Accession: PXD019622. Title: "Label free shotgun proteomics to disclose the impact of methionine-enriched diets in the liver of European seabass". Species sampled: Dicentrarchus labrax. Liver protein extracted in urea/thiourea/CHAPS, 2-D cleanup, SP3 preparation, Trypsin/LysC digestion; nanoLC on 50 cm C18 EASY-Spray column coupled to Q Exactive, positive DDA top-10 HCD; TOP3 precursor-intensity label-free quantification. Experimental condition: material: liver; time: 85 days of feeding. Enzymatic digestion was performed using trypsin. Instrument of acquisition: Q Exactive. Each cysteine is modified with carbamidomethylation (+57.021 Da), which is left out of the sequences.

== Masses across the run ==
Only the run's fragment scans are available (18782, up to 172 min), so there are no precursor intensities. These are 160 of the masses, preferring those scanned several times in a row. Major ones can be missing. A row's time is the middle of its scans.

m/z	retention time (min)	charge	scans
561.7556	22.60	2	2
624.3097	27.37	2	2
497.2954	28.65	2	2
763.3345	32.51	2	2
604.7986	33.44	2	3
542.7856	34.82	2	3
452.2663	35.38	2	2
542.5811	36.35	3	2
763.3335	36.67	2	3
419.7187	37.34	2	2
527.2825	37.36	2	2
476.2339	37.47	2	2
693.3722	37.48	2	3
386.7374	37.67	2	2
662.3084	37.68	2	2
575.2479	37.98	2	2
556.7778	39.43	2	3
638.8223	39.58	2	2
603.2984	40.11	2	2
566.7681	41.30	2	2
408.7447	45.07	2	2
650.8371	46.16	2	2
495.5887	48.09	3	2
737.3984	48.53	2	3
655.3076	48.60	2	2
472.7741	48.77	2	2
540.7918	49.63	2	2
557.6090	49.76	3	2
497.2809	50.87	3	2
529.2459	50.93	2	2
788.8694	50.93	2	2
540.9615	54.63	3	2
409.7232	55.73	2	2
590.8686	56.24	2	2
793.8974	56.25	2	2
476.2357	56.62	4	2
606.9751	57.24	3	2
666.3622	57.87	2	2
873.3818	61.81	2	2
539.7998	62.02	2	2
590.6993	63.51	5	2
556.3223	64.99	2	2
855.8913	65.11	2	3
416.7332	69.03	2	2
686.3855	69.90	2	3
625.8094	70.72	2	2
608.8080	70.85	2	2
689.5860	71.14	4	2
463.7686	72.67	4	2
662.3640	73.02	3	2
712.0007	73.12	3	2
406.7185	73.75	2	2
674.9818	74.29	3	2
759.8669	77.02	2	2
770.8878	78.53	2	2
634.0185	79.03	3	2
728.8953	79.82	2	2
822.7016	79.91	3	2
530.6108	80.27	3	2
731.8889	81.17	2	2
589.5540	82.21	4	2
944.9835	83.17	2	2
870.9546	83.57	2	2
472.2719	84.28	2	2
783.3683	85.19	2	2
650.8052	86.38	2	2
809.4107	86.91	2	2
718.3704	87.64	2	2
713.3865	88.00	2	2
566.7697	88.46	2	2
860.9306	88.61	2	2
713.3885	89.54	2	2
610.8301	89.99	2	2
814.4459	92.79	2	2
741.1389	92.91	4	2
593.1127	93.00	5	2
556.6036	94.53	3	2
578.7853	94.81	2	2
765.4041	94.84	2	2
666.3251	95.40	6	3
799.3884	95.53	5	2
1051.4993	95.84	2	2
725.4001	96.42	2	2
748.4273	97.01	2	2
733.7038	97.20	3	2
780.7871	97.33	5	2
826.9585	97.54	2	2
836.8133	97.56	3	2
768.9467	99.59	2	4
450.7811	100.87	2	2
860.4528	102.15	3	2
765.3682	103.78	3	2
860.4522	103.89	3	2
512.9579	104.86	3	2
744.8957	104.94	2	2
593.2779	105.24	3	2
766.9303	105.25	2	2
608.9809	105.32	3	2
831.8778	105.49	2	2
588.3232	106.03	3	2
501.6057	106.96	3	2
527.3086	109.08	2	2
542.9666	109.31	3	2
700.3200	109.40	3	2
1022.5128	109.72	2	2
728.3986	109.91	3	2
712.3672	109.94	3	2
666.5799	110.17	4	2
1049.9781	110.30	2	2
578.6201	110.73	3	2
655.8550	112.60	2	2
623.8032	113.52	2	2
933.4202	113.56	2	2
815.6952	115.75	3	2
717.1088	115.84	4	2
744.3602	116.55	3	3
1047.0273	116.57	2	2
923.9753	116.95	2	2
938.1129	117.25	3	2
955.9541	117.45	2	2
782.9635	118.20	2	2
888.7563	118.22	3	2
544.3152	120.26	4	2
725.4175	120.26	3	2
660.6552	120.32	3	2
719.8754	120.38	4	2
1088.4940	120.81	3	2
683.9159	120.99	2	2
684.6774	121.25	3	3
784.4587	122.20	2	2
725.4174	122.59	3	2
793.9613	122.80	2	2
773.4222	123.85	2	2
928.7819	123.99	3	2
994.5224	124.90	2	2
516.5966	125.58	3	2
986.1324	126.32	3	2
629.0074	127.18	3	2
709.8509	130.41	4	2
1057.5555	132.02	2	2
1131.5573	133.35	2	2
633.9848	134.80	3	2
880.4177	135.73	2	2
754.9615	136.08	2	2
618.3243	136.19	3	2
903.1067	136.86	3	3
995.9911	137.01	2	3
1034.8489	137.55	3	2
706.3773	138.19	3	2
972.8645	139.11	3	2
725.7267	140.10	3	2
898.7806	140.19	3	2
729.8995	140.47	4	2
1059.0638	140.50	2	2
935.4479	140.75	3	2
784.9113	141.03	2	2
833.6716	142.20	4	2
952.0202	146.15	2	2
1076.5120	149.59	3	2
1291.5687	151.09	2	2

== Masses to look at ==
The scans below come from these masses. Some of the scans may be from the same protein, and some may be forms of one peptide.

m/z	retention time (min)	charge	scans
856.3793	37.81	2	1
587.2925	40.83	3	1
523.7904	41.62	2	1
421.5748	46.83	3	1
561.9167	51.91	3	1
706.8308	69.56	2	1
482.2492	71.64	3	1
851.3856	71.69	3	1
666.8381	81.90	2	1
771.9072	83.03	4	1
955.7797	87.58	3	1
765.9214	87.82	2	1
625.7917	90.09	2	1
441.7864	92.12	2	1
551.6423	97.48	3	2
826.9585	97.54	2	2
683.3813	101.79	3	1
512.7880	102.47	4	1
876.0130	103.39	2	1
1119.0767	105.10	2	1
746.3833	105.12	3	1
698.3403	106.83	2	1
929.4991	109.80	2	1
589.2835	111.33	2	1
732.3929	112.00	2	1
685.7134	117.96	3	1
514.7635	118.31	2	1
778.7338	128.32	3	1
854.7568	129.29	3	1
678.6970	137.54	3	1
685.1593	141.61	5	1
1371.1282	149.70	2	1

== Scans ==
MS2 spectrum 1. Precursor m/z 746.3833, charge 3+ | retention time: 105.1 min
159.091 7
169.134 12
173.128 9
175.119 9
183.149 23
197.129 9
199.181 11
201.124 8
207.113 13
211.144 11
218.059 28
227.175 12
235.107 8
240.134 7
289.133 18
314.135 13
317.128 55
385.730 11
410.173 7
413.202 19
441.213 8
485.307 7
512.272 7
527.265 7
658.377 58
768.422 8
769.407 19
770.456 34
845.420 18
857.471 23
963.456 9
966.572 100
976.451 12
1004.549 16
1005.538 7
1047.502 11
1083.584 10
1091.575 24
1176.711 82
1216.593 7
Identified fragments:
m/z 173.128: y3++
m/z 199.181: a2
m/z 227.175: b2
m/z 314.135: PTD internal
m/z 413.202: PTDV internal
m/z 512.272: PTDVV internal
m/z 658.377: y6
m/z 768.422: y7-H2O
m/z 769.407: y7-NH3
m/z 845.420: b9
m/z 857.471: y8
m/z 976.451: b10
m/z 1004.549: y9
m/z 1047.502: b11
m/z 1091.575: y10
Call: ILAGCTTGAMAVSFAQPTDVVK
Posterior probability: 90%
From: Dicarboxylate carrier UCP2 (ucp1, A0A8C4F8S6)

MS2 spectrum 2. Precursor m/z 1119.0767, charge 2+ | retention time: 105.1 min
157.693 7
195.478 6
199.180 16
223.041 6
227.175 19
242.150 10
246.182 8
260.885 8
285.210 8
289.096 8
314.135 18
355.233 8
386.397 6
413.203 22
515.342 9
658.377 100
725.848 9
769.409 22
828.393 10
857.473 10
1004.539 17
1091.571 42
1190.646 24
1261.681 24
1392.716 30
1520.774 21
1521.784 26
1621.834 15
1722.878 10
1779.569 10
Same neutral mass as scan 1, at another charge and at about the same time. Shared peaks include scan 1's b2, y6, y8, y9 and y10.
Identified fragments:
m/z 199.180: a2
m/z 227.175: b2
m/z 242.150: LAG internal
m/z 246.182: y2
m/z 289.096: AGC internal
m/z 314.135: PTD internal
m/z 355.233: b4
m/z 413.203: PTDV internal
m/z 658.377: y6
m/z 769.409: y7-NH3
m/z 857.473: y8
m/z 1004.539: y9
m/z 1091.571: y10
m/z 1190.646: y11
m/z 1261.681: y12
m/z 1392.716: y13
m/z 1520.774: y15
m/z 1521.784: y15 isotope
m/z 1621.834: y16
m/z 1722.878: y17
Call: ILAGCTTGAMAVSFAQPTDVVK
Posterior probability: 90%
From: Dicarboxylate carrier UCP2 (ucp1, A0A8C4F8S6)

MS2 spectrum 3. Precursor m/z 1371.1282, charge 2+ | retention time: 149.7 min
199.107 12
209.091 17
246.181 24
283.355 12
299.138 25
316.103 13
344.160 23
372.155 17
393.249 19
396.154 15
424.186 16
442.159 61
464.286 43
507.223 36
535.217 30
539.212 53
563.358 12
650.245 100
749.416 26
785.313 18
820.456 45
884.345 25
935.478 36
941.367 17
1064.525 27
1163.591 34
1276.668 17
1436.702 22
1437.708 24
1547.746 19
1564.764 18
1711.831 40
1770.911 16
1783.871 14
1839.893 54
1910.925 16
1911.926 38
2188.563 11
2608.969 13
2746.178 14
Identified fragments:
m/z 199.107: a2
m/z 209.091: b2-H2O
m/z 246.181: y2
m/z 372.155: b3-H2O
m/z 393.249: y3
m/z 424.186: PYY internal
m/z 442.159: YYD internal
m/z 464.286: y4
m/z 535.217: b4-H2O
m/z 539.212: PYYD internal
m/z 563.358: y5
m/z 650.245: b5-H2O
m/z 749.416: y7
m/z 820.456: y8
m/z 884.345: b7-H2O
m/z 935.478: y9
m/z 941.367: b8-H2O
m/z 1064.525: y10
m/z 1163.591: y11
m/z 1276.668: y12
m/z 1436.702: y13
m/z 1437.708: y13 isotope
m/z 1547.746: y14-NH3
m/z 1564.764: y14
m/z 1711.831: y15
m/z 1839.893: y17
m/z 1910.925: y18
Call: EPYYDYAGAFQCLVEDAGEVAFVK
Posterior probability: 99%
From: Serotransferrin (C3TVB1)

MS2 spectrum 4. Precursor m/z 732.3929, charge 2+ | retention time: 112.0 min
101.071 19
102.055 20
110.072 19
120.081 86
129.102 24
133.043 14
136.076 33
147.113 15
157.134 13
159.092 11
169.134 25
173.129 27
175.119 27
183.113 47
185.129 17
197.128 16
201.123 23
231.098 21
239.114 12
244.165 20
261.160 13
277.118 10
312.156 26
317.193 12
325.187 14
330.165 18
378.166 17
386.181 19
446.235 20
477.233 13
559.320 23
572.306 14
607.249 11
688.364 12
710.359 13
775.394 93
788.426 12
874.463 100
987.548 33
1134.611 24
Identified fragments:
m/z 102.055: immonium E
m/z 120.081: immonium F
m/z 173.129: a2
m/z 175.119: y1
m/z 183.113: b2-H2O
m/z 201.123: b2
m/z 231.098: TE internal
m/z 261.160: FL internal
m/z 277.118: EF internal
m/z 312.156: b3-H2O
m/z 317.193: y3
m/z 330.165: b3
m/z 378.166: TEF internal
m/z 446.235: y4
m/z 477.233: b4
m/z 559.320: y5
m/z 572.306: b5-H2O
m/z 688.364: y6
m/z 775.394: y7
m/z 874.463: y8
m/z 987.548: y9
m/z 1134.611: y10
Call: VTEFLVSELEAAR
Posterior probability: 99%
From: Protein FAM98B (im:7138535, A0A8P4KFJ0)

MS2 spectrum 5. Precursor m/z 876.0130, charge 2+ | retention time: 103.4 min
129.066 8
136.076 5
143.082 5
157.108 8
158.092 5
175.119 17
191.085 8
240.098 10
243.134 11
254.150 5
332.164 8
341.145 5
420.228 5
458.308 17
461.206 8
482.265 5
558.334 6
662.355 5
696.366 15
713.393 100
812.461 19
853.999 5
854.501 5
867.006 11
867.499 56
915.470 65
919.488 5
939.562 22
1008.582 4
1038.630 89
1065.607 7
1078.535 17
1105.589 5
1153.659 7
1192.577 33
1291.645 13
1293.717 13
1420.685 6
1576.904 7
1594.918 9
Identified fragments:
m/z 129.066: GA internal
m/z 157.108: y1-H2O
m/z 158.092: y1-NH3
m/z 175.119: y1
m/z 243.134: EL internal
m/z 254.150: PVG internal
m/z 458.308: y4
m/z 696.366: b7-NH3
m/z 713.393: b7
m/z 812.461: b8
m/z 867.006: precursor-H2O++
m/z 867.499: precursor-NH3++
m/z 939.562: y9
m/z 1008.582: b10
m/z 1038.630: y10
m/z 1065.607: b11
m/z 1153.659: y11
m/z 1293.717: b13
m/z 1576.904: b16
m/z 1594.918: y16
Call: RTGAIVDVPVGVELLGR
Posterior probability: 99%
From: ATP synthase subunit alpha (LOC127376068, A0A8C4HGE2)
Probably co-isolated: SMLEVNYPMENGIVR [z=2] - b3 332.164, b4 461.206, y5 558.334, y8 915.470, y9 1078.535, y10 1192.577, y11 1291.645, y12 1420.685

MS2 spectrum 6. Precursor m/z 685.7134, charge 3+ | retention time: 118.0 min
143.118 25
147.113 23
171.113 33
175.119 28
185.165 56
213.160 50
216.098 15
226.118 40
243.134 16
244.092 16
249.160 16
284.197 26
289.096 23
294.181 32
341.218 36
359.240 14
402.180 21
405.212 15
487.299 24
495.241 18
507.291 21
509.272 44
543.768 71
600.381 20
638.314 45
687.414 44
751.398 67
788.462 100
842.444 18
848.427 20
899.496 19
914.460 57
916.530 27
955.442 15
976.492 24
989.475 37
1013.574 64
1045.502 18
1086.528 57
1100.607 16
Identified fragments:
m/z 175.119: y1
m/z 185.165: a2
m/z 213.160: b2
m/z 359.240: y3
m/z 402.180: CQL internal
m/z 487.299: y4
m/z 507.291: y9++
m/z 600.381: y5
m/z 687.414: y6
m/z 788.462: y7
m/z 842.444: b7
m/z 899.496: y8-NH3
m/z 916.530: y8
m/z 1013.574: y9
m/z 1100.607: y10
Call: VLVCQLEISPQTSLQALR
Posterior probability: 99%
From: Ribokinase (RBKS, A0A8C4HRY1)

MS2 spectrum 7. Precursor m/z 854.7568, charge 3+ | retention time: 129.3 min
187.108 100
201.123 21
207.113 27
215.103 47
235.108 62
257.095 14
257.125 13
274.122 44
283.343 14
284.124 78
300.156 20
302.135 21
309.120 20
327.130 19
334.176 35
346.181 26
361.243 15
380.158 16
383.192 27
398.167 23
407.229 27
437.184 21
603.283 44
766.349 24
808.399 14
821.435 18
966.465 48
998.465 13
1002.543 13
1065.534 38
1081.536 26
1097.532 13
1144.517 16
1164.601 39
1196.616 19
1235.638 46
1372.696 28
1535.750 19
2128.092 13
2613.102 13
Identified fragments:
m/z 187.108: a2
m/z 201.123: LS internal
m/z 207.113: AY-CO internal
m/z 215.103: b2
m/z 235.108: AY internal
m/z 257.125: QQ internal
m/z 284.124: b3-H2O
m/z 300.156: GEL internal
m/z 302.135: b3
m/z 346.181: y3
m/z 383.192: b4-H2O
m/z 603.283: y6
m/z 766.349: y7
m/z 966.465: y9
m/z 1065.534: y10
m/z 1081.536: y20++
m/z 1164.601: y11
m/z 1235.638: y12
m/z 1372.696: y13
m/z 1535.750: y14
Call: DVSVGELQQAYHAVVLSYGAEGNR
Posterior probability: 99%
From: NADPH:adrenodoxin oxidoreductase, mitochondrial (fdxr, A0A8C4DV11)

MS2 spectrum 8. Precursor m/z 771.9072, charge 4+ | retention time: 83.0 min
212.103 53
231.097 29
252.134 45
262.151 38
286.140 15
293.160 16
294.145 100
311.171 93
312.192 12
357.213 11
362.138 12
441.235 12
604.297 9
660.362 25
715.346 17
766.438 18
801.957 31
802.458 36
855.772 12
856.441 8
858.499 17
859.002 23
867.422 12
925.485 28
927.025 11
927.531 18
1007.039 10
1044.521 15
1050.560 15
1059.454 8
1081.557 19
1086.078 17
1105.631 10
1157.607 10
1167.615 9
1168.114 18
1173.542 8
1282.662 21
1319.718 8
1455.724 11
Identified fragments:
m/z 212.103: b2
m/z 231.097: TE internal
m/z 262.151: y2
m/z 293.160: b3-H2O
m/z 294.145: b3-NH3
m/z 311.171: b3
m/z 312.192: PIT internal
m/z 441.235: PITE internal
m/z 604.297: PITEY internal
m/z 660.362: y12++
m/z 766.438: y14++
m/z 801.957: y15++
m/z 802.458: y15++ isotope
m/z 858.499: y16++
m/z 859.002: y16++ isotope
m/z 925.485: y25+++
m/z 927.025: y17++
m/z 927.531: y17++ isotope
m/z 1007.039: y18++
m/z 1050.560: y19++
m/z 1086.078: y20++
m/z 1167.615: y21++
m/z 1168.114: y21++ isotope
m/z 1282.662: y23++
m/z 1319.718: y12
Call: NPVPITEYASCHLALVPAHAVVTRPESR
Posterior probability: 99%
From: Serotransferrin (C3TVB1)

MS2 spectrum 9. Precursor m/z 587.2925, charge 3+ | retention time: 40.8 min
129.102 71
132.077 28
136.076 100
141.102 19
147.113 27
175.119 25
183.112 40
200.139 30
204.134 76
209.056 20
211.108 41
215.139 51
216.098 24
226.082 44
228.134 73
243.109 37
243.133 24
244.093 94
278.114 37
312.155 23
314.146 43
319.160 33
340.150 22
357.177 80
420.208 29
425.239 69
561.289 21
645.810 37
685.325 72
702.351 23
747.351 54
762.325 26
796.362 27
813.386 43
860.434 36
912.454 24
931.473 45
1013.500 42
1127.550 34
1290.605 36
Identified fragments:
m/z 129.102: y1-H2O
m/z 136.076: immonium Y
m/z 147.113: y1
m/z 200.139: a2
m/z 204.134: y2
m/z 211.108: b2-NH3
m/z 215.139: EI-CO internal
m/z 216.098: NT internal
m/z 226.082: NE-H2O internal
m/z 228.134: b2
m/z 243.133: EI internal
m/z 244.093: NE internal
m/z 278.114: YN internal
m/z 319.160: y3
m/z 340.150: b3-NH3
m/z 357.177: b3
m/z 420.208: y4
m/z 645.810: y11++
m/z 685.325: y6
m/z 702.351: y12++
m/z 796.362: y7-NH3
m/z 813.386: y7
m/z 912.454: y8
m/z 1013.500: y9
m/z 1127.550: y10
m/z 1290.605: y11
Call: INEIYNTVQHQTDGK
Posterior probability: 99%
From: glutaminase (gls2b, A0A8C4H7N9)

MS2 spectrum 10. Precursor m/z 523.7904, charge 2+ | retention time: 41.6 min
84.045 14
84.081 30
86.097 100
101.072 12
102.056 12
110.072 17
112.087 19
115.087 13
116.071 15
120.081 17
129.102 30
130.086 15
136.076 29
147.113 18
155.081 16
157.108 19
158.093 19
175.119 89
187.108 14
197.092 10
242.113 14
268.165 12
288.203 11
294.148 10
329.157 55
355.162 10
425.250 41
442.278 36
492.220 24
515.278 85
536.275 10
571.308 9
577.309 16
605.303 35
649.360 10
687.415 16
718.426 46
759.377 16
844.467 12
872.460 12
Identified fragments:
m/z 86.097: immonium L/I
m/z 112.087: immonium R-NH3
m/z 136.076: immonium Y
m/z 155.081: PG internal
m/z 157.108: y1-H2O
m/z 158.093: y1-NH3
m/z 175.119: y1
m/z 268.165: IPG internal
m/z 288.203: y2
m/z 294.148: b5-H2O++
m/z 329.157: b3
m/z 425.250: y4-NH3
m/z 442.278: y4
m/z 492.220: b4
m/z 515.278: precursor-NH3++
m/z 577.309: a5
m/z 605.303: b5
m/z 718.426: y6
m/z 759.377: b7
m/z 844.467: a8
m/z 872.460: b8
Call: RGDYIPGLR
Posterior probability: 99%
From: Pyruvate dehydrogenase E1 component subunit alpha (pdha1a, A0A8C4E3L1)

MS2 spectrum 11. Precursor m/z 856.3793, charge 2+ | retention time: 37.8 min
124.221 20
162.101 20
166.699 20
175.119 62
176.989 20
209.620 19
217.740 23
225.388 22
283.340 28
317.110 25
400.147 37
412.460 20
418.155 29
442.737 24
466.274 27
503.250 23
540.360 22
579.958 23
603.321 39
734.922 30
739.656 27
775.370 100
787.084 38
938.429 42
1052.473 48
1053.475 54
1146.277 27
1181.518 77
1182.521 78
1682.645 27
Identified fragments:
m/z 175.119: y1
m/z 317.110: DSN internal
m/z 400.147: b5-H2O
m/z 418.155: b5
m/z 603.321: y5
m/z 775.370: y7
m/z 938.429: y8
m/z 1052.473: y9
m/z 1053.475: y9 isotope
m/z 1181.518: y10
m/z 1182.521: y10 isotope
Call: TGSGDIENYGDSNQVR
Posterior probability: 90%
From: Alpha-amylase (amy2a, A0A8P4GQM6)

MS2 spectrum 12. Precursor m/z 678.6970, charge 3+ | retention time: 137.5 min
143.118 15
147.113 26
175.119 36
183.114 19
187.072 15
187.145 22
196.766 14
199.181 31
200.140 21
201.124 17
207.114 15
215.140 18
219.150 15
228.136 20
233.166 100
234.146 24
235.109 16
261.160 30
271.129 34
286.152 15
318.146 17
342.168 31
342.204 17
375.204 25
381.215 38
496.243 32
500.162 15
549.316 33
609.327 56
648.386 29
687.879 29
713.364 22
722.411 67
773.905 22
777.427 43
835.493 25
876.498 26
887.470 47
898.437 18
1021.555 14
Identified fragments:
m/z 175.119: y1
m/z 228.136: VAG internal
m/z 233.166: a2
m/z 261.160: b2
m/z 286.152: y3-NH3
m/z 342.204: IVE internal
m/z 375.204: b3
m/z 549.316: y5
m/z 648.386: y6
m/z 687.879: y12++
m/z 773.905: y14++
m/z 777.427: y7
m/z 876.498: y8
m/z 887.470: y16++
Call: FLNLGDDRNIVEVFVAGR
Posterior probability: 99%
From: Guanine deaminase (gda, A0A8P4KJT6)

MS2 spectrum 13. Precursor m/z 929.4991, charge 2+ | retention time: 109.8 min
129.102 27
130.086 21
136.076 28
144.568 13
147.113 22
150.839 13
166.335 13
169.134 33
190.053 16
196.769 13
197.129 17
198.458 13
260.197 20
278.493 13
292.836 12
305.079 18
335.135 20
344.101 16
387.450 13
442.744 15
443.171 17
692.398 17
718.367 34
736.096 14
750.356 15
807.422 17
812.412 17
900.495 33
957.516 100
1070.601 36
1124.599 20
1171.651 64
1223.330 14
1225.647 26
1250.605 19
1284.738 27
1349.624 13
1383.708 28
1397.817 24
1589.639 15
Identified fragments:
m/z 129.102: y1-H2O
m/z 130.086: y1-NH3
m/z 147.113: y1
m/z 260.197: y2
m/z 344.101: b4-H2O
m/z 443.171: b5-H2O
m/z 900.495: y8
m/z 957.516: y9
m/z 1070.601: y10
m/z 1171.651: y11
m/z 1284.738: y12
m/z 1397.817: y13
Call: GCGSVIITLGPQGCVVLK
Posterior probability: 90%
From: Ribokinase (RBKS, A0A8C4HRY1)

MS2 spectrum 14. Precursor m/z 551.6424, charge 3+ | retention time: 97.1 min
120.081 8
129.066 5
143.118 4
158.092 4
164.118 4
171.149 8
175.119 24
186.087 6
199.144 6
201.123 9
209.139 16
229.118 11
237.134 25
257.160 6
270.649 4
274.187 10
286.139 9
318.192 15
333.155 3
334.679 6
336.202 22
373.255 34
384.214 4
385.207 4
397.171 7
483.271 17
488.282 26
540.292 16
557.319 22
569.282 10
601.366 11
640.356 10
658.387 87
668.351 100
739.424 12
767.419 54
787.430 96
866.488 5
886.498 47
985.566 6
Identified fragments:
m/z 120.081: immonium F
m/z 158.092: y1-NH3
m/z 171.149: VV-CO internal
m/z 175.119: y1
m/z 186.087: GQ internal
m/z 199.144: VV internal
m/z 201.123: VE-CO internal
m/z 209.139: a2
m/z 229.118: VE internal
m/z 237.134: b2
m/z 257.160: y2-NH3
m/z 270.649: b5++
m/z 274.187: y2
m/z 286.139: VEG internal
m/z 318.192: b3-H2O
m/z 333.155: FGQ internal
m/z 334.679: b6++
m/z 336.202: b3
m/z 373.255: y3
m/z 384.214: b7++
m/z 385.207: VVEG internal
m/z 483.271: b4
m/z 488.282: y4
m/z 540.292: b5
m/z 557.319: y10++
m/z 601.366: y5
m/z 640.356: a6
m/z 658.387: y6
m/z 668.351: b6
m/z 739.424: a7
m/z 767.419: b7
m/z 787.430: y7
m/z 866.488: b8
m/z 886.498: y8
m/z 985.566: y9
Call: HVVFGQVVEGLDVVR
Posterior probability: 99%
From: Peptidyl-prolyl cis-trans isomerase (ppiaa, A0A8P4GLS2)

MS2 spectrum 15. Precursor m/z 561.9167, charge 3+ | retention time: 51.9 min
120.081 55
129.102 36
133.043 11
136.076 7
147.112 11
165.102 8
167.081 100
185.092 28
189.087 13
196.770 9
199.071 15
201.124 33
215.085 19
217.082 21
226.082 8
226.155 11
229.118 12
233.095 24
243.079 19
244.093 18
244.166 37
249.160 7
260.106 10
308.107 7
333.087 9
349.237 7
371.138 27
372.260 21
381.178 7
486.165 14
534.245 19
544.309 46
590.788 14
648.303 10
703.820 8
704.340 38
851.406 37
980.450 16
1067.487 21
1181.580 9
Identified fragments:
m/z 120.081: immonium F
m/z 129.102: y1-H2O
m/z 133.043: immonium C(cam)
m/z 147.112: y1
m/z 189.087: SE-CO internal
m/z 199.071: SE-H2O internal
m/z 201.124: LS internal
m/z 217.082: SE internal
m/z 226.155: y2-H2O
m/z 229.118: DL internal
m/z 233.095: a2
m/z 243.079: b2-H2O
m/z 244.093: QD internal
m/z 244.166: y2
m/z 260.106: MQ internal
m/z 308.107: FC internal
m/z 333.087: CGD internal
m/z 371.138: b3-H2O
m/z 372.260: y3
m/z 486.165: b4-H2O
m/z 534.245: y9++
m/z 544.309: y5
m/z 590.788: y10++
m/z 648.303: y11++
m/z 703.820: y12-NH3++
m/z 704.340: y6
m/z 851.406: y7
m/z 980.450: y8
m/z 1067.487: y9
Call: EMQDLSEFCGDKPK
Posterior probability: 99%
From: PAT complex subunit CCDC47 (ccdc47, A0A8C4EVU1)

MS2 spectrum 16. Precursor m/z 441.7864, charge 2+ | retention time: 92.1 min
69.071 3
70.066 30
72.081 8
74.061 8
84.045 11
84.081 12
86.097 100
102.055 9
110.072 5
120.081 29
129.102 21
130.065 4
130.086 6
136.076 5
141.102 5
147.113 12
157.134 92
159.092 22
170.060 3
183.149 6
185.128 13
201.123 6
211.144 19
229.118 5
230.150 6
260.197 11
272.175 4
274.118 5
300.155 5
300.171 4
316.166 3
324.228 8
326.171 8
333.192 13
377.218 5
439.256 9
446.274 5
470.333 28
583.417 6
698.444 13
Identified fragments:
m/z 70.066: immonium P
m/z 84.081: immonium K-NH3
m/z 86.097: immonium L/I
m/z 129.102: y1-H2O
m/z 130.086: y1-NH3
m/z 147.113: y1
m/z 157.134: a2
m/z 183.149: IP-CO internal
m/z 185.128: b2
m/z 201.123: ID-CO internal
m/z 211.144: IP internal
m/z 229.118: ID internal
m/z 260.197: y2
m/z 300.155: b3
m/z 324.228: IPL internal
m/z 326.171: DIP internal
m/z 439.256: IDIP internal
m/z 470.333: y4
m/z 583.417: y5
m/z 698.444: y6
Call: AIDIPLIK
Posterior probability: 99%
From: Pre-mRNA-processing-splicing factor 8 (prpf8, A0A8C4GJJ1)

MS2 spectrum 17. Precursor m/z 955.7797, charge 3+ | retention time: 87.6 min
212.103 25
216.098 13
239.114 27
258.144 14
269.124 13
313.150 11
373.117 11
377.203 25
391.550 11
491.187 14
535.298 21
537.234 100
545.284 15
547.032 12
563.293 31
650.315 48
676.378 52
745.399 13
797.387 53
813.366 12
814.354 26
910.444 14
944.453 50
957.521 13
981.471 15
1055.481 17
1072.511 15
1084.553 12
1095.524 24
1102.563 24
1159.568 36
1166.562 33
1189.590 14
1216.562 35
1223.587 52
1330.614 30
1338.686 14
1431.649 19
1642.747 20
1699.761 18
Identified fragments:
m/z 212.103: PN internal
m/z 216.098: NT internal
m/z 239.114: b2
m/z 258.144: y2-H2O
m/z 269.124: y4++
m/z 313.150: PNT internal
m/z 377.203: y3
m/z 535.298: a6
m/z 537.234: y4
m/z 545.284: b6-H2O
m/z 563.293: b6
m/z 650.315: y5
m/z 676.378: b7
m/z 745.399: b8-H2O
m/z 797.387: y6
m/z 813.366: y14-NH3++
m/z 910.444: b9
m/z 944.453: y7
m/z 981.471: b10
m/z 1055.481: y8-NH3
m/z 1072.511: y8
m/z 1095.524: b11
m/z 1102.563: b12-CH4SO
m/z 1166.562: b12
m/z 1216.562: y10
m/z 1223.587: b13
m/z 1330.614: y11
m/z 1431.649: y12
m/z 1642.747: y14
m/z 1699.761: y15
Call: HTGPGILSM(ox)ANAGPNTNGSQFFICTEK
Posterior probability: 99%
From: Peptidyl-prolyl cis-trans isomerase (ppiaa, A0A8P4GLS2)

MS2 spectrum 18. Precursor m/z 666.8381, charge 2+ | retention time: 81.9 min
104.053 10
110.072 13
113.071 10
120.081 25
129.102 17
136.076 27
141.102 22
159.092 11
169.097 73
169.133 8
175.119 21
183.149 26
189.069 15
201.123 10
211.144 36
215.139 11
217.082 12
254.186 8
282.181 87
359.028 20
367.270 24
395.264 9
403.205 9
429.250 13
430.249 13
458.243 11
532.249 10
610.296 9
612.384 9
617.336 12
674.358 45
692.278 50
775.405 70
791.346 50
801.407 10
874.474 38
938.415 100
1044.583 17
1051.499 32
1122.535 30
Identified fragments:
m/z 120.081: immonium F
m/z 141.102: PA-CO internal
m/z 169.097: PA internal
m/z 175.119: y1
m/z 183.149: a2
m/z 211.144: b2
m/z 254.186: a3
m/z 282.181: b3
m/z 367.270: a4
m/z 395.264: b4
m/z 403.205: y3
m/z 429.250: PAIF internal
m/z 532.249: y4
m/z 610.296: y10++
m/z 692.278: y5
m/z 791.346: y6
m/z 938.415: y7
m/z 1051.499: y8
m/z 1122.535: y9
Call: LPAIFVCENNR
Posterior probability: 99%
From: Pyruvate dehydrogenase E1 component subunit alpha (pdha1a, A0A8C4E3L1)

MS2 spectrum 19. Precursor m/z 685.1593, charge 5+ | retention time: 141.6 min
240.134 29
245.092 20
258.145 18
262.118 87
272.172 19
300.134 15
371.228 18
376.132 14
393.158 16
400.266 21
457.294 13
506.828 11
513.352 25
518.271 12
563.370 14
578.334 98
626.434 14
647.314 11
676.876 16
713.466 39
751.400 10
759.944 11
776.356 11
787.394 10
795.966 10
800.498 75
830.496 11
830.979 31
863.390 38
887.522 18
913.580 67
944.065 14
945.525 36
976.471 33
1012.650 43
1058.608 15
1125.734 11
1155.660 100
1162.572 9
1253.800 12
Identified fragments:
m/z 245.092: b2-NH3
m/z 262.118: b2
m/z 272.172: y2
m/z 376.132: b3-NH3
m/z 393.158: b3
m/z 400.266: y3
m/z 457.294: y8++
m/z 506.828: y9++
m/z 513.352: y4
m/z 563.370: y10++
m/z 626.434: y5
m/z 713.466: y6
m/z 800.498: y7
m/z 913.580: y8
m/z 1012.650: y9
m/z 1125.734: y10
m/z 1253.800: y12
Call: FNMLSLDDEDKPHNPMVNAGAIVISSLIKPR
Posterior probability: 90%
From: glutaminase (gls2b, A0A8C4H7N9)
Probably co-isolated: NTPLDNLTELLK [z=2] - y7 830.496, y8 945.525, y9 1058.608, y10 1155.660

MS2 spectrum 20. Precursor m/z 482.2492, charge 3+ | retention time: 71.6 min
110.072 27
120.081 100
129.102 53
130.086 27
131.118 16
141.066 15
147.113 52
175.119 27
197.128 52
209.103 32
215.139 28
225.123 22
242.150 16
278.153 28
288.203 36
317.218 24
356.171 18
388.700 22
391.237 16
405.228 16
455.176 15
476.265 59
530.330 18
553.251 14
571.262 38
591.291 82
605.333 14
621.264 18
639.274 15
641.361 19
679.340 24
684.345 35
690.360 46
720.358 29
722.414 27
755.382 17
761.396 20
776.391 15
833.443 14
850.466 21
Identified fragments:
m/z 110.072: immonium H
m/z 120.081: immonium F
m/z 175.119: y1
m/z 209.103: b2
m/z 242.150: QL internal
m/z 356.171: b3
m/z 405.228: y3
m/z 476.265: y4
m/z 553.251: b5-H2O
m/z 571.262: b5
m/z 591.291: y5
m/z 684.345: b6
m/z 690.360: y6
m/z 755.382: b7
m/z 761.396: y7
Call: AHFSQLAVDAVMR
Posterior probability: 99%
From: T-complex protein 1 subunit beta (cct2, A0A8C4HNT2)
Probably co-isolated: ELDDVLMK [z=2] - y1 147.113, y2 278.153, y3 391.237, y5 605.333, y6 720.358, y7 833.443

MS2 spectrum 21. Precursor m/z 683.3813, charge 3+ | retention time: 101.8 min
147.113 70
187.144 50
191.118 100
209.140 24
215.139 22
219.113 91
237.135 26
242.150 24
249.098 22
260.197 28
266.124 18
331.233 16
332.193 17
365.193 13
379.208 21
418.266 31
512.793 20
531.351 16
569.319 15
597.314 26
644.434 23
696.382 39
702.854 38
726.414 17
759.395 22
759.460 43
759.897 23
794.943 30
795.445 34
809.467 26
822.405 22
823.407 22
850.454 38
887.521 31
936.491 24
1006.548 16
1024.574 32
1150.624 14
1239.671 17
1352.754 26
Identified fragments:
m/z 147.113: y1
m/z 191.118: a2
m/z 209.140: HV-CO internal
m/z 219.113: b2
m/z 237.135: HV internal
m/z 242.150: LQ internal
m/z 260.197: y2
m/z 266.124: QH internal
m/z 331.233: y3
m/z 332.193: b3
m/z 365.193: QHV internal
m/z 379.208: LQH internal
m/z 418.266: y4
m/z 512.793: y9++
m/z 531.351: y5
m/z 569.319: a5
m/z 597.314: b5
m/z 644.434: y6
m/z 696.382: b6
m/z 702.854: b12++
m/z 726.414: y13++
m/z 759.395: b13++
m/z 759.460: y7
m/z 759.897: b13++ isotope
m/z 794.943: y14++
m/z 795.445: y14++ isotope
m/z 809.467: b7
m/z 850.454: b15-H2O++
m/z 887.521: y8
m/z 1006.548: b9-H2O
m/z 1024.574: precursor++
m/z 1239.671: y11
m/z 1352.754: y12
Call: AFLQHVLSQHQDLLSAIK
Posterior probability: 99%
From: ATP synthase subunit alpha (LOC127376068, A0A8C4HGE2)

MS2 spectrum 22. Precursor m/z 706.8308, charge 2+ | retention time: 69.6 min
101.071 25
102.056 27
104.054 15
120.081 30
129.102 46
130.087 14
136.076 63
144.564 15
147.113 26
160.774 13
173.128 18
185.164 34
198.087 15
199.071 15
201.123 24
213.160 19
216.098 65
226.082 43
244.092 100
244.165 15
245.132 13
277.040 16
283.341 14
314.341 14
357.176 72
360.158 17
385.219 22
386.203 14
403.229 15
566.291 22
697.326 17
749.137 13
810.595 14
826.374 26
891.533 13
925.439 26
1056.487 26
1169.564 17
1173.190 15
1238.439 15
Identified fragments:
m/z 101.071: immonium Q
m/z 102.056: immonium E
m/z 104.054: immonium M
m/z 129.102: y1-H2O
m/z 130.087: y1-NH3
m/z 136.076: immonium Y
m/z 147.113: y1
m/z 216.098: a2
m/z 226.082: b2-H2O
m/z 244.092: b2
m/z 245.132: IM internal
m/z 357.176: b3
m/z 360.158: MVE internal
m/z 385.219: y3-H2O
m/z 386.203: y3-NH3
m/z 403.229: y3
m/z 566.291: y4
m/z 697.326: y5
m/z 826.374: y6
m/z 925.439: y7
m/z 1056.487: y8
m/z 1169.564: y9
Call: NEIMVEMYQQK
Posterior probability: 99%
From: Transport and Golgi organization protein 1 homolog (MIA3, A0A8P4K2I3)

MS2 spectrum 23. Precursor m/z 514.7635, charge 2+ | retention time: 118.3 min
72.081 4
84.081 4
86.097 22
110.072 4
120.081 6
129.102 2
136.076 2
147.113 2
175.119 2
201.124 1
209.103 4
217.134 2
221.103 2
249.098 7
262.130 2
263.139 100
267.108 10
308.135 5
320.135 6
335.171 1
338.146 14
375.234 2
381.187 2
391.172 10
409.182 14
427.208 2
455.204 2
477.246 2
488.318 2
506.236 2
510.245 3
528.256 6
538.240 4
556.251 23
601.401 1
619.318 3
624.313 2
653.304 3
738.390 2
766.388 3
Identified fragments:
m/z 86.097: immonium L/I
m/z 110.072: immonium H
m/z 120.081: immonium F
m/z 209.103: HA internal
m/z 249.098: b2-H2O
m/z 263.139: y2
m/z 267.108: b2
m/z 320.135: b3-H2O
m/z 338.146: b3
m/z 381.187: a4
m/z 391.172: b4-H2O
m/z 409.182: b4
m/z 427.208: HAAF internal
m/z 528.256: a5
m/z 538.240: b5-H2O
m/z 556.251: b5
m/z 653.304: b6
m/z 738.390: a7
m/z 766.388: b7
Call: EHAAFPLPF
Posterior probability: 99%
From: Glycine cleavage system P protein (gldc, A0A8C4I757)

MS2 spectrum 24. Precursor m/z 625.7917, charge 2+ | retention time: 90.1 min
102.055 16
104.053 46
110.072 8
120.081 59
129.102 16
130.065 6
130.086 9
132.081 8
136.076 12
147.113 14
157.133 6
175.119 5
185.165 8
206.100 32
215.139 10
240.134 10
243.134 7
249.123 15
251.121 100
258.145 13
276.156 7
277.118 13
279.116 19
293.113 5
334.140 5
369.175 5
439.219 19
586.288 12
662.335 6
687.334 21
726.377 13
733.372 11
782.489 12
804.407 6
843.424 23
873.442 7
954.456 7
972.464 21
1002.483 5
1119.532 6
Identified fragments:
m/z 102.055: immonium E
m/z 129.102: y1-H2O
m/z 130.086: y1-NH3
m/z 147.113: y1
m/z 258.145: y2-H2O
m/z 276.156: y2
m/z 662.335: y6
Call: ATTAEDESAVEK
Posterior probability: 80%
From: Uncharacterized protein (A0A8C4ECJ4), if the peptide is right

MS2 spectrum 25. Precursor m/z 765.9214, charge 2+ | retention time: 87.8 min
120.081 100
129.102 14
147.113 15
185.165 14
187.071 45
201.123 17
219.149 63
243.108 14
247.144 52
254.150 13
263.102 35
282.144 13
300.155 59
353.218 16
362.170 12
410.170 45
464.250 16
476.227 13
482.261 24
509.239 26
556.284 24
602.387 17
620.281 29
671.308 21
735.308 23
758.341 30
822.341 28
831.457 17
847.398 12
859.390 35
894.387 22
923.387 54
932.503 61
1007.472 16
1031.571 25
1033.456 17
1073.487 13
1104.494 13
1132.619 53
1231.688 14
Identified fragments:
m/z 129.102: y1-H2O
m/z 147.113: y1
m/z 187.071: b2
m/z 282.144: b3-H2O
m/z 300.155: b3
m/z 482.261: b5-H2O
m/z 602.387: y6
m/z 831.457: y8
m/z 932.503: y9
m/z 1031.571: y10
m/z 1132.619: y11
m/z 1231.688: y12
Call: EGLVTVTNDGATILK
Posterior probability: 99%
From: T-complex protein 1 subunit beta (cct2, A0A8C4HNT2)

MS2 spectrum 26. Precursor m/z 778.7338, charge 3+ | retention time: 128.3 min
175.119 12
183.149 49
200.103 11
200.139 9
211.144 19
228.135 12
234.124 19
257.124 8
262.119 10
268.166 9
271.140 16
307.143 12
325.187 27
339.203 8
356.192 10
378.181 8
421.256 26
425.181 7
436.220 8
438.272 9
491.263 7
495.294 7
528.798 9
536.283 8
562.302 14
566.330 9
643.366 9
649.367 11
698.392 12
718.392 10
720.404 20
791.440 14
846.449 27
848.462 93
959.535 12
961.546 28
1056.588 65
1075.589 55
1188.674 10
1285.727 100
Identified fragments:
m/z 228.135: VGA internal
m/z 234.124: a2
m/z 257.124: GAQ internal
m/z 262.119: b2
m/z 268.166: PLG internal
m/z 307.143: y2
m/z 325.187: QVP internal
m/z 339.203: PLGA internal
m/z 356.192: VGAQ internal
m/z 378.181: y3
m/z 425.181: b3
m/z 438.272: QVPL internal
m/z 491.263: y4
m/z 495.294: PLGAGV internal
m/z 528.798: y11++
m/z 562.302: y5
m/z 718.392: y7
m/z 846.449: y9
m/z 959.535: y10
m/z 1056.588: y11
Call: NFYGGN(deam)GIVGAQVPLGAGVALACK
Posterior probability: 75%
From: Pyruvate dehydrogenase E1 component subunit alpha (pdha1a, A0A8C4E3L1), if the peptide is right

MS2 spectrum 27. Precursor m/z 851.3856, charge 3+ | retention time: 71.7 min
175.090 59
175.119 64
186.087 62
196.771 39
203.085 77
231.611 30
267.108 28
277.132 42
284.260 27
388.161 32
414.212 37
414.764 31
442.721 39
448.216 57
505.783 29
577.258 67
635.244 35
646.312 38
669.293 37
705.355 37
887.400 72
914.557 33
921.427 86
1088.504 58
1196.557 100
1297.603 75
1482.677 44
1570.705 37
Identified fragments:
m/z 175.090: a2
m/z 175.119: y1
m/z 186.087: GQ internal
m/z 203.085: b2
m/z 388.161: b4
m/z 448.216: y4
m/z 577.258: y5
m/z 705.355: y6
m/z 887.400: y16++
m/z 921.427: y8
m/z 1196.557: y10
m/z 1297.603: y11
m/z 1482.677: y13
Call: MAGQEYVGFSNATFQSEKETGDR
Posterior probability: 99%
From: glutaminase (gls2b, A0A8C4H7N9)

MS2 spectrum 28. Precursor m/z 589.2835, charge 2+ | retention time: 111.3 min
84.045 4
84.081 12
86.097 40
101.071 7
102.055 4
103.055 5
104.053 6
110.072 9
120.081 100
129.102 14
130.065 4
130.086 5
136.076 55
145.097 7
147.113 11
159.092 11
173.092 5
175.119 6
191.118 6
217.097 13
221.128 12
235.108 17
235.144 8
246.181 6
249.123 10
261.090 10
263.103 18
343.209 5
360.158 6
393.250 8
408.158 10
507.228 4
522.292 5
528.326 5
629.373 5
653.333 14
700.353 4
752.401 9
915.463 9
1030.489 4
Identified fragments:
m/z 84.045: immonium E-H2O
m/z 84.081: immonium K-NH3
m/z 102.055: immonium E
m/z 104.053: immonium M
m/z 120.081: immonium F
m/z 129.102: y1-H2O
m/z 130.086: y1-NH3
m/z 136.076: immonium Y
m/z 147.113: y1
m/z 235.108: a2
m/z 246.181: y2
m/z 261.090: ME internal
m/z 263.103: b2
m/z 360.158: VME internal
m/z 393.250: y3
m/z 408.158: b3-H2O
m/z 507.228: b4-H2O
m/z 522.292: y4
m/z 653.333: y5
m/z 752.401: y6
m/z 915.463: y7
m/z 1030.489: y8
Call: FDYVMEFVK
Posterior probability: 99%
From: glutaminase (gls2b, A0A8C4H7N9)

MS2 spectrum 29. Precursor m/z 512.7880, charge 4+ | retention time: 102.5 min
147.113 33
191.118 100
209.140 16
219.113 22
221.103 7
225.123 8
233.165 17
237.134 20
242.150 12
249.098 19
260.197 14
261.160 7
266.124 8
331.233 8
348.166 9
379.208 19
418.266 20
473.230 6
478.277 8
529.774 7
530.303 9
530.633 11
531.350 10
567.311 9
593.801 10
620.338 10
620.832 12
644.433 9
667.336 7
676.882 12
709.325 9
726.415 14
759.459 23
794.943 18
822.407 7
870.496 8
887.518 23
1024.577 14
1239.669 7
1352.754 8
The same neutral mass as scan 21, at another charge. Recurring here: scan 21's y5, y6, y7, y8, y11, y12, y13++ and y14++.
Identified fragments:
m/z 147.113: y1
m/z 191.118: a2
m/z 209.140: HV-CO internal
m/z 219.113: b2
m/z 233.165: FL-CO internal
m/z 237.134: HV internal
m/z 242.150: LQ internal
m/z 260.197: y2
m/z 261.160: FL internal
m/z 266.124: QH internal
m/z 331.233: y3
m/z 379.208: LQH internal
m/z 418.266: y4
m/z 478.277: LQHV internal
m/z 530.303: y14+++
m/z 530.633: y14+++ isotope
m/z 531.350: y5
m/z 620.338: y11++
m/z 644.433: y6
m/z 676.882: y12++
m/z 726.415: y13++
m/z 759.459: y7
m/z 794.943: y14++
m/z 870.496: y8-NH3
m/z 887.518: y8
m/z 1239.669: y11
m/z 1352.754: y12
Call: AFLQHVLSQHQDLLSAIK
Posterior probability: 99%
From: ATP synthase subunit alpha (LOC127376068, A0A8C4HGE2)

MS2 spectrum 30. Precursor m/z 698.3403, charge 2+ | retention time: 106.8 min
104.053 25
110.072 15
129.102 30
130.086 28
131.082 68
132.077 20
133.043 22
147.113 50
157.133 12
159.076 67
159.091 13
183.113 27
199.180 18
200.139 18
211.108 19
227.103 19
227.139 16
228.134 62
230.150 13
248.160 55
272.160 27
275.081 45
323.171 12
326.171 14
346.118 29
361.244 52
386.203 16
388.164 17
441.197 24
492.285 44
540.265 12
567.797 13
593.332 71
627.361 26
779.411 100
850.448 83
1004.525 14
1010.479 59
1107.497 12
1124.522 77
Identified fragments:
m/z 104.053: immonium M
m/z 129.102: y1-H2O
m/z 130.086: y1-NH3
m/z 131.082: a2
m/z 133.043: immonium C(cam)
m/z 147.113: y1
m/z 159.076: b2
m/z 159.091: immonium W
m/z 200.139: IN-CO internal
m/z 228.134: IN internal
m/z 230.150: y2-H2O
m/z 248.160: y2
m/z 272.160: b3
m/z 275.081: NC internal
m/z 346.118: NCA internal
m/z 361.244: y3
m/z 386.203: b4
m/z 388.164: INC internal
m/z 492.285: y4
m/z 593.332: y5
m/z 779.411: y6
m/z 850.448: y7
m/z 1010.479: y8
m/z 1107.497: y9-NH3
m/z 1124.522: y9
Call: SAINCAWTMLTK
Posterior probability: 99%
From: Dicarboxylate carrier UCP2 (ucp1, A0A8C4F8S6)

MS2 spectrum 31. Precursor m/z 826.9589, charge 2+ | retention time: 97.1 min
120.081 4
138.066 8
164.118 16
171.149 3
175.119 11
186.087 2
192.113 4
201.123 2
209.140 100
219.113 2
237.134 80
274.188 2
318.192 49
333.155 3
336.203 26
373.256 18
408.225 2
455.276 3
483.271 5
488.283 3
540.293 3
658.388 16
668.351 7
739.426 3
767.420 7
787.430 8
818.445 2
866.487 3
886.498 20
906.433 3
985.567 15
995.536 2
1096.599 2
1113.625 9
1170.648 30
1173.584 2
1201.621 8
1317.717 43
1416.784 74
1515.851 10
The same neutral mass as scan 14, at another charge and at about the same time. The peaks in common include scan 14's y1, y2, y3, y4, y6, y7, y8 and y9.
Identified fragments:
m/z 120.081: immonium F
m/z 175.119: y1
m/z 186.087: GQ internal
m/z 209.140: a2
m/z 237.134: b2
m/z 274.188: y2
m/z 318.192: b3-H2O
m/z 333.155: FGQ internal
m/z 336.203: b3
m/z 373.256: y3
m/z 455.276: a4
m/z 483.271: b4
m/z 488.283: y4
m/z 540.293: b5
m/z 658.388: y6
m/z 668.351: b6
m/z 739.426: a7
m/z 767.420: b7
m/z 787.430: y7
m/z 818.445: precursor-NH3++
m/z 866.487: b8
m/z 886.498: y8
m/z 985.567: y9
m/z 995.536: b9
m/z 1096.599: y10-NH3
m/z 1113.625: y10
m/z 1170.648: y11
m/z 1317.717: y12
m/z 1416.784: y13
m/z 1515.851: y14
Call: HVVFGQVVEGLDVVR
Posterior probability: 99%
From: Peptidyl-prolyl cis-trans isomerase (ppiaa, A0A8P4GLS2)

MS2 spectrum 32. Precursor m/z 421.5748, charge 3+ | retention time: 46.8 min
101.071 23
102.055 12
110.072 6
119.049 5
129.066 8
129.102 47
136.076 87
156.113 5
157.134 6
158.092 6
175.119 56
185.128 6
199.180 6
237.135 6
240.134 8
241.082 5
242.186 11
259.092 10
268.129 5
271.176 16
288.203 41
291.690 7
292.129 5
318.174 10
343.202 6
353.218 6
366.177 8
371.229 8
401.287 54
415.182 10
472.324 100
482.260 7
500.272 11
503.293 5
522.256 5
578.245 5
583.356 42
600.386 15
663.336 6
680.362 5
Identified fragments:
m/z 101.071: immonium Q
m/z 102.055: immonium E
m/z 136.076: immonium Y
m/z 157.134: AL-CO internal
m/z 158.092: y1-NH3
m/z 175.119: y1
m/z 185.128: AL internal
m/z 241.082: EE-H2O internal
m/z 242.186: b2
m/z 259.092: EE internal
m/z 271.176: y2-NH3
m/z 288.203: y2
m/z 292.129: YQ internal
m/z 353.218: b3-H2O
m/z 371.229: b3
m/z 401.287: y3
m/z 472.324: y4
m/z 482.260: b4-H2O
m/z 500.272: b4
m/z 583.356: y5-NH3
m/z 600.386: y5
m/z 663.336: b5
Call: LKEEYQALIR
Posterior probability: 98%
From: Ubiquitin-fold modifier-conjugating enzyme 1 (ufc1, A0A8P4K7S6)

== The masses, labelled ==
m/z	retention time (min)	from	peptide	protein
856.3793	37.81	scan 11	TGSGDIENYGDSNQVR	amy2a
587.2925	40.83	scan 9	INEIYNTVQHQTDGK	gls2b
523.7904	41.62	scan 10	RGDYIPGLR	pdha1a
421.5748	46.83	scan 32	LKEEYQALIR	ufc1
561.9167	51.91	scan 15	EMQDLSEFCGDKPK	ccdc47
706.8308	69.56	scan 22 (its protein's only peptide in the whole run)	NEIMVEMYQQK	MIA3 (rests on one peptide)
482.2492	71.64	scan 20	AHFSQLAVDAVMR	cct2
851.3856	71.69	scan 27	MAGQEYVGFSNATFQSEKETGDR	gls2b
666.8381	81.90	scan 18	LPAIFVCENNR	pdha1a
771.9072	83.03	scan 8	NPVPITEYASCHLALVPAHAVVTRPESR	Serotransferrin (C3TVB1)
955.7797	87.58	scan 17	HTGPGILSM(ox)ANAGPNTNGSQFFICTEK	ppiaa
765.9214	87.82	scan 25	EGLVTVTNDGATILK	cct2
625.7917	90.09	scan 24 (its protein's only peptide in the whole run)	ATTAEDESAVEK (uncertain)	Uncharacterized protein (A0A8C4ECJ4), if the peptide is right (rests on one peptide)
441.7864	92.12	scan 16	AIDIPLIK	prpf8
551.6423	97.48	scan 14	HVVFGQVVEGLDVVR	ppiaa
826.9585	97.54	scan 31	HVVFGQVVEGLDVVR	ppiaa
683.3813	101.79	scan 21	AFLQHVLSQHQDLLSAIK	ATP synthase subunit alpha (A0A8C4HGE2)
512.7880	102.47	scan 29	AFLQHVLSQHQDLLSAIK	ATP synthase subunit alpha (A0A8C4HGE2)
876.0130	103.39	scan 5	RTGAIVDVPVGVELLGR	ATP synthase subunit alpha (A0A8C4HGE2)
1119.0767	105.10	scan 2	ILAGCTTGAMAVSFAQPTDVVK	ucp1
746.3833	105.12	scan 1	ILAGCTTGAMAVSFAQPTDVVK	ucp1
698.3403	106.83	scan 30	SAINCAWTMLTK	ucp1
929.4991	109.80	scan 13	GCGSVIITLGPQGCVVLK	RBKS
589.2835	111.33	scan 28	FDYVMEFVK	gls2b
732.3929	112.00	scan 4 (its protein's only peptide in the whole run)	VTEFLVSELEAAR	Protein FAM98B (A0A8P4KFJ0) (rests on one peptide)
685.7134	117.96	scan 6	VLVCQLEISPQTSLQALR	RBKS
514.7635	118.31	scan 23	EHAAFPLPF	gldc
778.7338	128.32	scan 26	NFYGGN(deam)GIVGAQVPLGAGVALACK (uncertain)	pdha1a, if the peptide is right
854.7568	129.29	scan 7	DVSVGELQQAYHAVVLSYGAEGNR	fdxr
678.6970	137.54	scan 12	FLNLGDDRNIVEVFVAGR	gda
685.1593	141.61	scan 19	FNMLSLDDEDKPHNPMVNAGAIVISSLIKPR	gls2b
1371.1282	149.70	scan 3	EPYYDYAGAFQCLVEDAGEVAFVK	Serotransferrin (C3TVB1)

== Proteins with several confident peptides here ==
- Scans 1, 2 and 30: 2 peptides of Dicarboxylate carrier UCP2 (ucp1, A0A8C4F8S6). These scans cover residues 116-137 and 249-260 of its 310 residues.
- Scans 3 and 8: 2 peptides of Serotransferrin (C3TVB1). These scans cover residues 196-219 and 574-601 of its 691 residues.
- Scans 5, 21 and 29: 2 peptides of ATP synthase subunit alpha (LOC127376068, A0A8C4HGE2). These scans cover residues 156-172 and 533-550 of its 575 residues.
- Scans 6 and 13: 2 peptides of Ribokinase (RBKS, A0A8C4HRY1). These scans cover residues 138-155 and 218-235 of its 312 residues.
- Scans 9, 19, 27 and 28: 4 peptides of glutaminase (gls2b, A0A8C4H7N9). These scans cover residues 162-176, 249-279, 286-294 and 296-318 of its 600 residues.
- Scans 10 and 18: 2 peptides of Pyruvate dehydrogenase E1 component subunit alpha (pdha1a, A0A8C4E3L1). These scans cover residues 216-226 and 245-253 of its 390 residues. Scan 26 may belong here too.
- Scans 14, 17 and 31: 2 peptides of Peptidyl-prolyl cis-trans isomerase (ppiaa, A0A8P4GLS2). These scans cover residues 92-118 and 126-140 of its 165 residues.
- Scans 20 and 25: 2 peptides of T-complex protein 1 subunit beta (cct2, A0A8C4HNT2). These scans cover residues 59-73 and 178-190 of its 536 residues.